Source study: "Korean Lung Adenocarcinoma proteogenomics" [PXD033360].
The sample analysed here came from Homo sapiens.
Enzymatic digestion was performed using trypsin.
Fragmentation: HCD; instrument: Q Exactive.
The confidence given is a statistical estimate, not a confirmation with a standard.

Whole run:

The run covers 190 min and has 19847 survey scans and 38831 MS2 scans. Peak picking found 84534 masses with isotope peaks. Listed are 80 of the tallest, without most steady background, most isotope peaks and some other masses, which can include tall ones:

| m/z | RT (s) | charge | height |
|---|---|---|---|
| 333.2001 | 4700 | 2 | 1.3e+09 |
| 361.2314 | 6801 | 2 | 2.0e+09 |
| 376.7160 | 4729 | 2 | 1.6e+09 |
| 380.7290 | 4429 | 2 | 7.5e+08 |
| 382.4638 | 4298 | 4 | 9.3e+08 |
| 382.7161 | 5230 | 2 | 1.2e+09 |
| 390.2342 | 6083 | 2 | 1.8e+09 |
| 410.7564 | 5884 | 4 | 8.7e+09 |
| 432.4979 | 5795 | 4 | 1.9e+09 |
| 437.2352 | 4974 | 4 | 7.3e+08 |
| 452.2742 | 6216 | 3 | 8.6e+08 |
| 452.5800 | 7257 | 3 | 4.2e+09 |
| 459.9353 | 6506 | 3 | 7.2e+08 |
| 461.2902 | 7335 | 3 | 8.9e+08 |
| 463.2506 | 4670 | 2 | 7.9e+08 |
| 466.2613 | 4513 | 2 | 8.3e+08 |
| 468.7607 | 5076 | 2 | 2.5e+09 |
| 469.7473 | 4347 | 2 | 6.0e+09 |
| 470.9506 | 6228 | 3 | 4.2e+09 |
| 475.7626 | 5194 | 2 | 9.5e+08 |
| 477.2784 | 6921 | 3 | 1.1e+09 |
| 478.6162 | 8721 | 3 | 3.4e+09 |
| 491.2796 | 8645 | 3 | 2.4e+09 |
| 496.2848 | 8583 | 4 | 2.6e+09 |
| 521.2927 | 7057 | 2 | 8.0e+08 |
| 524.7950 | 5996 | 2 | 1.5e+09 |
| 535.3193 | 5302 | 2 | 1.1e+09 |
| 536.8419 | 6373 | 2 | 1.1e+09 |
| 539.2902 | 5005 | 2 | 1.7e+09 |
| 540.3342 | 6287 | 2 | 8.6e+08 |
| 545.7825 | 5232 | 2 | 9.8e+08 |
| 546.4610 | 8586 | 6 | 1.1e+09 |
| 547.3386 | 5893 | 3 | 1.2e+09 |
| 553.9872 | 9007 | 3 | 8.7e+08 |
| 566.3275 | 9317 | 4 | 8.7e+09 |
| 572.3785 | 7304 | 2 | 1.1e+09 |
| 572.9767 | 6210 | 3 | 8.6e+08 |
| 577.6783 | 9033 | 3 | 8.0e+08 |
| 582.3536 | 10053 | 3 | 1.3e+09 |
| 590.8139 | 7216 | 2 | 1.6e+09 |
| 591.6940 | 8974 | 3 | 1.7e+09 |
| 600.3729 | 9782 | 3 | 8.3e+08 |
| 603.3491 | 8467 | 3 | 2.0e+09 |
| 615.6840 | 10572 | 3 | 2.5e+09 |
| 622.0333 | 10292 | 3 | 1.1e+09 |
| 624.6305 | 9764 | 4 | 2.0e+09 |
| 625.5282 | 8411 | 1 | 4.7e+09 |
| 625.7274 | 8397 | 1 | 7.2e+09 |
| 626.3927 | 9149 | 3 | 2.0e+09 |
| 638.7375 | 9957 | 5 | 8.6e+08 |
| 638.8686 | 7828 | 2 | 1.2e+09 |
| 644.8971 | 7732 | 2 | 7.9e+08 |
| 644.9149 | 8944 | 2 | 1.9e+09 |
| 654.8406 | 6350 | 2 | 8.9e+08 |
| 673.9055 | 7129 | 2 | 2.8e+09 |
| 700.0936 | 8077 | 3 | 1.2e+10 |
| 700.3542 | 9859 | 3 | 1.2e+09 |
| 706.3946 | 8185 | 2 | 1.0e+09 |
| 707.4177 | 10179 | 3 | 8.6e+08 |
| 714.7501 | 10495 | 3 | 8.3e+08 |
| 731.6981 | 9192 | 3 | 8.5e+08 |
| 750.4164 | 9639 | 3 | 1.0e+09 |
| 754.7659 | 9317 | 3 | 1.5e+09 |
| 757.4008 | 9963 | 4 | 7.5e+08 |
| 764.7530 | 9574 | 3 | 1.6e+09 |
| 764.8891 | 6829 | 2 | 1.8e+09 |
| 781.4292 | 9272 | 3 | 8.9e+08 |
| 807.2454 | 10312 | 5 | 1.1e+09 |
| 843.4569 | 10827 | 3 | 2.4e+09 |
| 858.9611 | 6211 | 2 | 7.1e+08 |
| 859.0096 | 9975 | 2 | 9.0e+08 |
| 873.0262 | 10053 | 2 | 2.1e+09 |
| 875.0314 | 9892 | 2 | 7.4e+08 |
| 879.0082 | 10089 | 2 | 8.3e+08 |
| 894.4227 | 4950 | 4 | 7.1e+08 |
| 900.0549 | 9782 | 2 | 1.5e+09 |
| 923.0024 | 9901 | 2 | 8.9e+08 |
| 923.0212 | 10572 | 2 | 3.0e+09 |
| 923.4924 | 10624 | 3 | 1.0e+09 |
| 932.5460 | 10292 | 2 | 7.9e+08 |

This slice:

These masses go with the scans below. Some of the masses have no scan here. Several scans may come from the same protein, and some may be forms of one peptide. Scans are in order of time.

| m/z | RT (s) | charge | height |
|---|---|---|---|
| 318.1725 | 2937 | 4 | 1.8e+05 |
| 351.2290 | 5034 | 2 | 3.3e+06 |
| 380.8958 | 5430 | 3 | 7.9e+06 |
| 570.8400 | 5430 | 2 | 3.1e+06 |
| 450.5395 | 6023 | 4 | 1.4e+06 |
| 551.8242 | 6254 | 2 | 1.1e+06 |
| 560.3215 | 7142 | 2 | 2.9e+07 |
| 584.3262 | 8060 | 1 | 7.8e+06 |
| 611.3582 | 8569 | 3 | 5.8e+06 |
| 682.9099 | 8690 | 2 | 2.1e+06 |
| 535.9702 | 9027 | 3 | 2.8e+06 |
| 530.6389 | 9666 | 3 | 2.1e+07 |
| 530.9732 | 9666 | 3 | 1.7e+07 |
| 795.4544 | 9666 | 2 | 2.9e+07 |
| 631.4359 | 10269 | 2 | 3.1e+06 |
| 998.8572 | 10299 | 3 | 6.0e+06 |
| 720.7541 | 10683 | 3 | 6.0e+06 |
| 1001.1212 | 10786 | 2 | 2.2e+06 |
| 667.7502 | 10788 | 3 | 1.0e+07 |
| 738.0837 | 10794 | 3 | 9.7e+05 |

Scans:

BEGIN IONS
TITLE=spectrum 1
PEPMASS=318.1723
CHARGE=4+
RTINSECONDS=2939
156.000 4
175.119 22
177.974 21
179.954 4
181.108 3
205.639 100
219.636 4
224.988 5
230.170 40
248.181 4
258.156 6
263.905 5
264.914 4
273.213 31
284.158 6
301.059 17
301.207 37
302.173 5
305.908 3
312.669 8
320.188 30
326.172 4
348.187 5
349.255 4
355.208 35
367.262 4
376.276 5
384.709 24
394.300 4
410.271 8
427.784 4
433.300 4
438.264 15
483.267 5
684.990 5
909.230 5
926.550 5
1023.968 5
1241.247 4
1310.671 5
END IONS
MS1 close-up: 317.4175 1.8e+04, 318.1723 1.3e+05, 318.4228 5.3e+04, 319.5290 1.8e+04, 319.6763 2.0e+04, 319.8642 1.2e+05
Ranked matches:
1. (+229.16)-AHEGARPM(+15.99)R - 0.98
Ion assignments: {"175.119": "y1", "219.636": "b2++", "230.170": "tag ion", "258.156": "y2-CH4SO", "273.213": "a1", "284.158": "b3++", "301.207": "b1", "302.173": "parent-CH4SO++++", "312.669": "b4++", "348.187": "b5++", "355.208": "y3-CH4SO", "410.271": "a2", "438.264": "b2"}

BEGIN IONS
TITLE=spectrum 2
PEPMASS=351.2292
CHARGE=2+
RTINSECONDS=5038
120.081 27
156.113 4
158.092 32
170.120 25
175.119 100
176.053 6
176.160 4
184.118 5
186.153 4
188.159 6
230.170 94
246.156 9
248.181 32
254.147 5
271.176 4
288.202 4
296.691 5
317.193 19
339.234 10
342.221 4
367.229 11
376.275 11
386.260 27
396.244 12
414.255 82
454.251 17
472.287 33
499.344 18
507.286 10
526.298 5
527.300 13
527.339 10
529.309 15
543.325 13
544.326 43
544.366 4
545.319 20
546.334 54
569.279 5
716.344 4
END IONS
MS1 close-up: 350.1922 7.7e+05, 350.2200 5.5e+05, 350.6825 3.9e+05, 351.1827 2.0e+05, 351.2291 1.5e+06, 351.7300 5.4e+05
Ranked matches: no confident match

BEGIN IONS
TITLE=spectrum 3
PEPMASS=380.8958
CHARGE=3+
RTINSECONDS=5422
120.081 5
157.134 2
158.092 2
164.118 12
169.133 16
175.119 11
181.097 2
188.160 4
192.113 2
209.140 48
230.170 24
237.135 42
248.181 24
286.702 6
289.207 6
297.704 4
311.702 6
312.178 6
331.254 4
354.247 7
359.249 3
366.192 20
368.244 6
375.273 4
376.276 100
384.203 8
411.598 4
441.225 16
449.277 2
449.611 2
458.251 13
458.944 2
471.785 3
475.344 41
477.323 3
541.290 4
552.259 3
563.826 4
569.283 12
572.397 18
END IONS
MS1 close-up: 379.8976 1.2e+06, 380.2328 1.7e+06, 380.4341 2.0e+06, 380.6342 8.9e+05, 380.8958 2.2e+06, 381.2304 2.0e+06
Ranked matches:
1. HVFGQPVK(+229.16) - 0.99
Ion assignments: {"120.081": "F immonium", "209.140": "a2", "230.170": "tag ion", "237.135": "b2", "286.702": "y3++", "359.249": "y1-NH3", "366.192": "b3-H2O", "376.276": "y1", "384.203": "b3", "441.225": "b4", "475.344": "y2", "541.290": "a5", "552.259": "b5-NH3", "569.283": "b5", "572.397": "y3"}

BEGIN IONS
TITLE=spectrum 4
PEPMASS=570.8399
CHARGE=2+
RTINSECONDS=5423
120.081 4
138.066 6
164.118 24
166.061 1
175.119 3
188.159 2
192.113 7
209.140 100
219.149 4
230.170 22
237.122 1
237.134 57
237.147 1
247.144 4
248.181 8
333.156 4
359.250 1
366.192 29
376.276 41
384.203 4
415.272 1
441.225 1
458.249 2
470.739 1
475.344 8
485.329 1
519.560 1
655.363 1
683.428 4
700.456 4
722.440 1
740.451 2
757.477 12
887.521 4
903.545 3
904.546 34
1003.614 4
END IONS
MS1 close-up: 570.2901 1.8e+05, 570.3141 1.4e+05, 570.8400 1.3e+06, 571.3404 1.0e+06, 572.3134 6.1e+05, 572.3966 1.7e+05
The same neutral mass as scan 3, in a different charge state and at about the same time. Recurring here: that scan's b2, b3, b4, y1 and y2.
Ranked matches:
1. HVFGQPVK(+229.16) - 0.99
Ion assignments: {"120.081": "F immonium", "209.140": "a2", "219.149": "int(VF-CO)", "230.170": "tag ion", "237.134": "b2", "247.144": "int(VF)", "333.156": "int(FGQ)", "359.250": "y1-NH3", "366.192": "b3-H2O", "376.276": "y1", "384.203": "b3", "441.225": "b4", "475.344": "y2", "683.428": "y4-NH3", "700.456": "y4", "740.451": "y5-NH3", "757.477": "y5", "887.521": "y6-NH3", "904.546": "y6", "1003.614": "y7"}

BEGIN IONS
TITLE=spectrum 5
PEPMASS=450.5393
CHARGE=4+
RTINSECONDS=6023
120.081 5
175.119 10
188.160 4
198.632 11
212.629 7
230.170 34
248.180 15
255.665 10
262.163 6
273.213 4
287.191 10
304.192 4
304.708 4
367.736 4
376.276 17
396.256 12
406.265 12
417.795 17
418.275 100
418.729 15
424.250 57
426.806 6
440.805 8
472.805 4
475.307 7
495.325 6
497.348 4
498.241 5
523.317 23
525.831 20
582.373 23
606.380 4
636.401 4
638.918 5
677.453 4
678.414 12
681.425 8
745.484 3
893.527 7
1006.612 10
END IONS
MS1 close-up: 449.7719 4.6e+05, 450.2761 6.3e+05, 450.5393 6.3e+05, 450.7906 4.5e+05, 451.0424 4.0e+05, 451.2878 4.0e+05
Ranked matches:
1. (+229.16)-GHVILTDTK(+229.16)K(+229.16) - 0.99
Ion assignments: {"212.629": "b2++", "230.170": "tag ion", "262.163": "b3++", "287.191": "b1", "376.276": "y1", "396.256": "a2", "417.795": "y3++", "424.250": "b2", "475.307": "y4++", "495.325": "a3", "523.317": "b3", "525.831": "y5++", "582.373": "y6++", "636.401": "b4", "638.918": "y7++"}

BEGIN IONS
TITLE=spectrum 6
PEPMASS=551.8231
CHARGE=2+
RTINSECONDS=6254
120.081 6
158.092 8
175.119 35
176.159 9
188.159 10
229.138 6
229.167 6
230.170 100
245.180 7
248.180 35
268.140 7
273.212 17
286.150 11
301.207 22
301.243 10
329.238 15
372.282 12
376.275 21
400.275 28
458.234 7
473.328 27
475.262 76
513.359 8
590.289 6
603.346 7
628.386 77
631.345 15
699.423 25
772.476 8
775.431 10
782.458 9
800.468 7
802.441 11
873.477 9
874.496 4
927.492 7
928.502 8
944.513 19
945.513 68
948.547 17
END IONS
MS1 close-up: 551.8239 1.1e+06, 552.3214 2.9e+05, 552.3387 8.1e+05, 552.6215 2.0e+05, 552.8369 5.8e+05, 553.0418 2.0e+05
Ranked matches:
1. (+229.16)-AVLDATQR - 0.99
Ion assignments: {"158.092": "y1-NH3", "175.119": "y1", "230.170": "tag ion", "273.212": "a1", "286.150": "y2-NH3", "301.207": "b1", "372.282": "a2", "400.275": "b2", "458.234": "y4-NH3", "475.262": "y4", "513.359": "b3", "590.289": "y5", "628.386": "b4", "699.423": "b5", "772.476": "a6", "782.458": "b6-H2O", "800.468": "b6", "802.441": "y7"}

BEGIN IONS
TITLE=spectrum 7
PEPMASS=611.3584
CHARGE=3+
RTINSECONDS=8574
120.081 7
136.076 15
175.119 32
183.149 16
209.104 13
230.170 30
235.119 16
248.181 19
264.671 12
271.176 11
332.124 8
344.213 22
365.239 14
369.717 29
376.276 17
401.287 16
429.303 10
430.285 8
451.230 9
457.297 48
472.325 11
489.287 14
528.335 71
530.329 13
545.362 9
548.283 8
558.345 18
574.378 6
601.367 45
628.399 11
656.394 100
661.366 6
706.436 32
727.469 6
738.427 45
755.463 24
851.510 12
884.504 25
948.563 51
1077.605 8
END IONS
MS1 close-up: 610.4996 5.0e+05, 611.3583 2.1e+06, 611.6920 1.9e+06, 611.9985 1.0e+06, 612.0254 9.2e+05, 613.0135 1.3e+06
Ranked matches:
1. (+229.16)-NLAQVEPLHAEILR - 0.99
Ion assignments: {"175.119": "y1", "209.104": "int(HA)", "230.170": "tag ion", "271.176": "y2-NH3", "344.213": "b1", "369.717": "y6++", "401.287": "y3", "429.303": "a2", "451.230": "int(LHAE)", "457.297": "b2", "528.335": "b3", "530.329": "y4", "548.283": "int(PLHAE)", "601.367": "y5", "628.399": "a4", "656.394": "b4", "661.366": "int(PLHAEI)", "727.469": "a5", "738.427": "y6", "755.463": "b5", "851.510": "y7", "884.504": "b6", "948.563": "y8", "1077.605": "y9"}

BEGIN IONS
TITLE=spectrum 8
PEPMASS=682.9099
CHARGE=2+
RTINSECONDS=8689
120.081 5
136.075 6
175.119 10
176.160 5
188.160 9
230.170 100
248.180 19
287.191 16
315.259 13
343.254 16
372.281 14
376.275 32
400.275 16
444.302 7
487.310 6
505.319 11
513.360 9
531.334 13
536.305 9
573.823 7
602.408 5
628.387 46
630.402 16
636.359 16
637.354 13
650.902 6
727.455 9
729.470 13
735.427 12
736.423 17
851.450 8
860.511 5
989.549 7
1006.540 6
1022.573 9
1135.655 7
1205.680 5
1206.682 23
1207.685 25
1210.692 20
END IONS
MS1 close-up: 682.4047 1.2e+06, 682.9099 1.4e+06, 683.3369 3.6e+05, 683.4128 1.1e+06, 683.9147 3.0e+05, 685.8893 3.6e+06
Ranked matches:
1. (+229.16)-LTSVVMEK(+229.16) - 0.90
Ion assignments: {"230.170": "tag ion", "315.259": "a1", "343.254": "b1", "376.275": "y1", "444.302": "b2", "487.310": "y2-H2O", "505.319": "y2", "531.334": "b3", "602.408": "a4", "630.402": "b4", "636.359": "y3", "729.470": "b5", "735.427": "y4", "860.511": "b6", "989.549": "b7", "1022.573": "y7"}

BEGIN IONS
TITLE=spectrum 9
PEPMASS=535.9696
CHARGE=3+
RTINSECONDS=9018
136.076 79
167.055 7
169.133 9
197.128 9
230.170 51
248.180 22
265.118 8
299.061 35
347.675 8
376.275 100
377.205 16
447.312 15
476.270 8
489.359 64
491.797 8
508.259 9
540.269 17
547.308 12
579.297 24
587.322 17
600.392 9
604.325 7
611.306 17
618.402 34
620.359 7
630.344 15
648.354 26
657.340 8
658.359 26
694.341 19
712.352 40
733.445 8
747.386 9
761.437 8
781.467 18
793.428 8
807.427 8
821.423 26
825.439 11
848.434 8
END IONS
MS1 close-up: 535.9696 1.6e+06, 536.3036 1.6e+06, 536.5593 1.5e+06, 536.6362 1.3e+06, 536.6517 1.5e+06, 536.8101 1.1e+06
Ranked matches:
1. (+229.16)-M(+15.99)YATIYELK(+229.16) - 0.99
Ion assignments: {"136.076": "Y immonium", "230.170": "tag ion", "376.275": "y1", "377.205": "b1", "476.270": "b2-CH4SO", "489.359": "y2", "540.269": "b2", "547.308": "b3-CH4SO", "600.392": "y3-H2O", "611.306": "b3", "618.402": "y3", "648.354": "b4-CH4SO", "694.341": "b4-H2O", "712.352": "b4", "761.437": "b5-CH4SO", "781.467": "y4", "807.427": "b5-H2O", "825.439": "b5"}

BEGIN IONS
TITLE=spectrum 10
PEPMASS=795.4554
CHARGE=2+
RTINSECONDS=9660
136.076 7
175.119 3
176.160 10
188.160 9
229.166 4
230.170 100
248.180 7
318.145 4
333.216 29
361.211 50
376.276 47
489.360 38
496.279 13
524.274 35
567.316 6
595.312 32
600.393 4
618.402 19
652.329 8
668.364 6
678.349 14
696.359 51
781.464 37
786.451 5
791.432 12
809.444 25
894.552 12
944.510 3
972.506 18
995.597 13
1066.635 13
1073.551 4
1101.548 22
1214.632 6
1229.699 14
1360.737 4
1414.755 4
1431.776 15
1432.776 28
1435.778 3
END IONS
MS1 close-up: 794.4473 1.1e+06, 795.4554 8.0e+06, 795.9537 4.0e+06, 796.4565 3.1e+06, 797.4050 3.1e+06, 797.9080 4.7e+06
Relative to scan 9, the neutral mass is about 15.99 Da lighter. Recurring here: scan 9's y1, y2, y3 and y4. Shifted by that mass: that scan's b1 to 361.211, b2 to 524.274, b3 to 595.312, b4 to 696.359, b5 to 809.444.
Ranked matches:
1. (+229.16)-MYATIYELK(+229.16) - 0.99
Ion assignments: {"136.076": "Y immonium", "230.170": "tag ion", "333.216": "a1", "361.211": "b1", "376.276": "y1", "489.360": "y2", "496.279": "a2", "524.274": "b2", "567.316": "a3", "595.312": "b3", "600.393": "y3-H2O", "618.402": "y3", "668.364": "a4", "678.349": "b4-H2O", "696.359": "b4", "781.464": "y4", "786.451": "parent-H2O++", "791.432": "b5-H2O", "809.444": "b5", "894.552": "y5", "944.510": "a6", "972.506": "b6", "995.597": "y6", "1066.635": "y7", "1073.551": "a7", "1101.548": "b7", "1214.632": "b8", "1229.699": "y8"}

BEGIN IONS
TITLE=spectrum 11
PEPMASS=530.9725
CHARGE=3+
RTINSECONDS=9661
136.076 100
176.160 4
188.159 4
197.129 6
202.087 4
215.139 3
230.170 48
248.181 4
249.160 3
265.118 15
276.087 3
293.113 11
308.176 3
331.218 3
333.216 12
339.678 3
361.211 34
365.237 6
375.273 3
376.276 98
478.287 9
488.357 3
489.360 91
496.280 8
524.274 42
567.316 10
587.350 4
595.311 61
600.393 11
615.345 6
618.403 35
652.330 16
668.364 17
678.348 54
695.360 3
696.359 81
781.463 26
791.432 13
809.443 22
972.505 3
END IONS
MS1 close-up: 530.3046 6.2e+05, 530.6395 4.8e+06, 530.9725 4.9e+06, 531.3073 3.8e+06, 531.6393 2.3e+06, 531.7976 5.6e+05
Ranked matches:
1. (+229.16)-MYATIYELK(+229.16) selected as M+1 - 0.99
Ion assignments: {"136.076": "Y immonium", "197.129": "int(TI-H2O)", "215.139": "int(TI)", "230.170": "tag ion", "265.118": "int(YE-CO)", "293.113": "int(YE)", "333.216": "a1", "361.211": "b1", "376.276": "y1", "489.360": "y2", "496.280": "a2", "524.274": "b2", "567.316": "a3", "595.311": "b3", "600.393": "y3-H2O", "618.403": "y3", "668.364": "a4", "678.348": "b4-H2O", "696.359": "b4", "781.463": "y4", "791.432": "b5-H2O", "809.443": "b5", "972.505": "b6"}

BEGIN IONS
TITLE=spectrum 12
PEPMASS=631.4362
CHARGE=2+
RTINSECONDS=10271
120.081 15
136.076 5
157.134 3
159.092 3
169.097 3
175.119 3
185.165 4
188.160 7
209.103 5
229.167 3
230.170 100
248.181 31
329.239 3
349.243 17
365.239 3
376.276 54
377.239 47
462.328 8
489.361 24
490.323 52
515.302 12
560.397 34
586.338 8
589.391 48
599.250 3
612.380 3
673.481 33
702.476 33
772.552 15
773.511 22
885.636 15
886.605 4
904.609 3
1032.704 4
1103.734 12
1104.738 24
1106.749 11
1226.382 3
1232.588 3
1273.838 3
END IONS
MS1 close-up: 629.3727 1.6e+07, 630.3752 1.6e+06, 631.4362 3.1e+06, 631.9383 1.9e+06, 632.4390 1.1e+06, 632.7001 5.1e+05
Ranked matches:
1. (+229.16)-FLVIALK(+229.16) - 0.99
Ion assignments: {"120.081": "F immonium", "230.170": "tag ion", "349.243": "a1", "376.276": "y1", "377.239": "b1", "462.328": "a2", "489.361": "y2", "490.323": "b2", "560.397": "y3", "589.391": "b3", "673.481": "y4", "702.476": "b4", "772.552": "y5", "773.511": "b5", "885.636": "y6", "886.605": "b6"}

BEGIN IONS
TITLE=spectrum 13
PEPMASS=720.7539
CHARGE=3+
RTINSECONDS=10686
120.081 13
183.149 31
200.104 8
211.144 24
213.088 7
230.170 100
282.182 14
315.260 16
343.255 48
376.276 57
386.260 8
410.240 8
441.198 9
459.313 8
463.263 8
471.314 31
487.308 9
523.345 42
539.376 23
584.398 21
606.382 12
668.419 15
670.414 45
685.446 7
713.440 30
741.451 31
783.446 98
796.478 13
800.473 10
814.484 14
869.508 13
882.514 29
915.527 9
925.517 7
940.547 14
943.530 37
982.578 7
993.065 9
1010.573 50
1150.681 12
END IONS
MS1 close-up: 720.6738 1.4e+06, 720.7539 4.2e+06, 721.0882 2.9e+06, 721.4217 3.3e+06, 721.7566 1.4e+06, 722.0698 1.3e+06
Ranked matches:
1. (+229.16)-LPVEDVQPLAQAFFK(+229.16) - 0.99
Ion assignments: {"120.081": "F immonium", "183.149": "int(PL-CO)", "200.104": "int(AQ)", "211.144": "int(PL)", "230.170": "tag ion", "282.182": "int(PLA)", "315.260": "a1", "343.255": "b1", "376.276": "y1", "410.240": "int(QPLA)", "441.198": "int(PVED)", "523.345": "y2", "539.376": "b3", "668.419": "b4", "670.414": "y3", "741.451": "y4", "783.446": "b5", "869.508": "y5", "882.514": "b6", "940.547": "y6", "982.578": "a7", "1010.573": "b7", "1150.681": "y8"}
Further peaks fit a co-eluting peptide: (+229.16)-LQLETEIEALK(+229.16)EELLFM(+15.99)K(+229.16)/4 at m/z 720.93, with b2 471.314, b3 584.398, b4 713.440, b5 814.484, b6 943.530

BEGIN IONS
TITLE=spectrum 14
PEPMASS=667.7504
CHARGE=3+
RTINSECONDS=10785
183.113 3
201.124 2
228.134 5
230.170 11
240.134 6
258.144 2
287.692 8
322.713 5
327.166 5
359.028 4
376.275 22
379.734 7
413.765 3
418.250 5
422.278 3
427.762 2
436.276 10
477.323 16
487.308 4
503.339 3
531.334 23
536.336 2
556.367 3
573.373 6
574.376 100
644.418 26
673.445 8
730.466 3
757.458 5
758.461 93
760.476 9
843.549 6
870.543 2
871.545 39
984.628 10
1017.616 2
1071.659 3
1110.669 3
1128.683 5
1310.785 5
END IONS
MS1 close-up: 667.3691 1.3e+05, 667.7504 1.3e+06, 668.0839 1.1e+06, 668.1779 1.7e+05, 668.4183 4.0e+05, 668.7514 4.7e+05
Ranked matches:
1. (+229.16)-STLLNILSGLSVPTK(+229.16) - 0.99
Ion assignments: {"183.113": "int(LS-H2O)", "201.124": "int(LS)", "228.134": "int(LN)", "230.170": "tag ion", "240.134": "int(LSG-H2O)", "258.144": "int(LSG)", "287.692": "y3++", "376.275": "y1", "418.250": "b2", "477.323": "y2", "503.339": "a3", "531.334": "b3", "556.367": "y3-H2O", "574.376": "y3", "644.418": "b4", "673.445": "y4", "730.466": "a5", "758.461": "b5", "760.476": "y5", "843.549": "a6", "871.545": "b6", "984.628": "b7", "1017.616": "y8", "1071.659": "b8", "1110.669": "b9-H2O", "1128.683": "b9", "1310.785": "b11-H2O"}

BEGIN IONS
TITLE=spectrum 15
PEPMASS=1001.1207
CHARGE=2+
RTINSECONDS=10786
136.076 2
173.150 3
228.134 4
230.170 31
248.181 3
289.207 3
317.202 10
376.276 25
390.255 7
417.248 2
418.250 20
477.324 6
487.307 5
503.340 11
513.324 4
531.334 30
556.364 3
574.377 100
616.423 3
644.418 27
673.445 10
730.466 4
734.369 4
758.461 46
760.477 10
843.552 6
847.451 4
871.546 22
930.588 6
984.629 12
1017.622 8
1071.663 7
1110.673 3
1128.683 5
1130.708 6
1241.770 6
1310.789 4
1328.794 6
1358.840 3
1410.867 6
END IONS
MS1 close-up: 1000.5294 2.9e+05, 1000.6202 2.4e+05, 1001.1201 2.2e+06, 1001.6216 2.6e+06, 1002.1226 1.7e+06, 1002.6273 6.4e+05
The same neutral mass as scan 14, in a different charge state and at about the same time. Recurring here: scan 14's b8, b9, y1, y2, y3, y4, y5 and y8.
Ranked matches:
1. (+229.16)-STLLNILSGLSVPTK(+229.16) - 0.99
Ion assignments: {"228.134": "int(LN)", "230.170": "tag ion", "289.207": "a1", "317.202": "b1", "376.276": "y1", "390.255": "a2", "418.250": "b2", "477.324": "y2", "503.340": "a3", "513.324": "b3-H2O", "531.334": "b3", "556.364": "y3-H2O", "574.377": "y3", "616.423": "a4", "644.418": "b4", "673.445": "y4", "730.466": "a5", "758.461": "b5", "760.477": "y5", "843.552": "a6", "871.546": "b6", "930.588": "y7", "984.629": "b7", "1017.622": "y8", "1071.663": "b8", "1110.673": "b9-H2O", "1128.683": "b9", "1130.708": "y9", "1241.770": "b10", "1310.789": "b11-H2O", "1328.794": "b11"}

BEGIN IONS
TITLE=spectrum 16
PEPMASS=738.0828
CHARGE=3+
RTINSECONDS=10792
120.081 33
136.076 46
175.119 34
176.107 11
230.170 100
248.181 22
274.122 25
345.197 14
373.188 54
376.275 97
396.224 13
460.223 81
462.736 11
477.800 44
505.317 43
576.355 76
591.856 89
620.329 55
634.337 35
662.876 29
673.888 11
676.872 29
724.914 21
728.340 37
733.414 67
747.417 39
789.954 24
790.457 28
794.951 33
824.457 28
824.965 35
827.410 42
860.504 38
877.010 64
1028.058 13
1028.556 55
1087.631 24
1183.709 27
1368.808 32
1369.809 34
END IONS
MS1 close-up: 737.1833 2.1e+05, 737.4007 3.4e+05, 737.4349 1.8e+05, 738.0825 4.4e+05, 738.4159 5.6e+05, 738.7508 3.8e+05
Ranked matches:
1. (+229.16)-DDERVPALNLLIC(+57.02)LVSR - 0.99
Ion assignments: {"175.119": "y1", "230.170": "tag ion", "274.122": "int(IC(+57.02))", "345.197": "b1", "373.188": "b4++", "396.224": "int(PALN)", "460.223": "b2", "462.736": "b6-NH3++", "591.856": "y10-H2O++", "620.329": "b9++", "634.337": "y5", "676.872": "b10++", "728.340": "b4-NH3", "733.414": "b11++", "747.417": "y6", "789.954": "b12++", "790.457": "b12++ isotope", "827.410": "b5-NH3", "860.504": "y7", "877.010": "y15++", "1087.631": "y9", "1368.808": "y12", "1369.809": "y12 isotope"}

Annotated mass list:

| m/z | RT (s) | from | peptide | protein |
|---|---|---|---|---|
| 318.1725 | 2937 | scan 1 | (+229.16)-AHEGARPM(+15.99)R | CORO1B (or a close relative) |
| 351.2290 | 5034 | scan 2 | no label | - |
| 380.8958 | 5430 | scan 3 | HVFGQPVK(+229.16) | CORO1B |
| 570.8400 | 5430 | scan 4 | HVFGQPVK(+229.16) | CORO1B |
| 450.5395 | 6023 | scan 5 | (+229.16)-GHVILTDTK(+229.16)K(+229.16) | MYO1A |
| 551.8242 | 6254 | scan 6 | (+229.16)-AVLDATQR | MYO1A |
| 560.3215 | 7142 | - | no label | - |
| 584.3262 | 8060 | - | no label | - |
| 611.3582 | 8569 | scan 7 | (+229.16)-NLAQVEPLHAEILR | ABCA8 |
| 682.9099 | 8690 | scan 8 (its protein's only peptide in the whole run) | (+229.16)-LTSVVMEK(+229.16) | CDC16 (rests on one peptide) |
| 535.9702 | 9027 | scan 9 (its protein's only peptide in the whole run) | (+229.16)-M(+15.99)YATIYELK(+229.16) | LCN2 (rests on one peptide) |
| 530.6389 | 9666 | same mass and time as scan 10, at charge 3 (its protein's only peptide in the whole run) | (+229.16)-MYATIYELK(+229.16) | LCN2 (rests on one peptide) |
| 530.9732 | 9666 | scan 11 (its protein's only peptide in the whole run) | (+229.16)-MYATIYELK(+229.16) selected as M+1 | LCN2 (rests on one peptide) |
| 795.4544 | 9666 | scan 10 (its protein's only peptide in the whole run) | (+229.16)-MYATIYELK(+229.16) | LCN2 (rests on one peptide) |
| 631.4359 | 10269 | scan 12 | (+229.16)-FLVIALK(+229.16) | MINK1 (or a close relative) |
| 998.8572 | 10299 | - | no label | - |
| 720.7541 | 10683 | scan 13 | (+229.16)-LPVEDVQPLAQAFFK(+229.16) | ABCA8 |
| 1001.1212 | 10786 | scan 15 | (+229.16)-STLLNILSGLSVPTK(+229.16) | ABCA8 |
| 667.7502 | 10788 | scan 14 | (+229.16)-STLLNILSGLSVPTK(+229.16) | ABCA8 |
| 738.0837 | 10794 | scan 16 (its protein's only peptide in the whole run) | (+229.16)-DDERVPALNLLIC(+57.02)LVSR | GEMIN2 (rests on one peptide) |

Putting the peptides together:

- Scans 1, 3 and 4: 2 peptides of Coronin-1B (CORO1B, Q9BR76). These scans cover residues 14-21 and 217-225 of its 489 residues. 1 of the peptides could also come from a close relative.
- Scans 5 and 6: 2 peptides of Unconventional myosin-Ia (MYO1A, Q9UBC5). These scans cover residues 919-928 and 986-993 of its 1043 residues.
- Scans 7, 13, 14 and 15: 3 peptides of ABC-type organic anion transporter ABCA8 (ABCA8, O94911). These scans cover residues 523-537, 1521-1534 and 1553-1567 of its 1621 residues.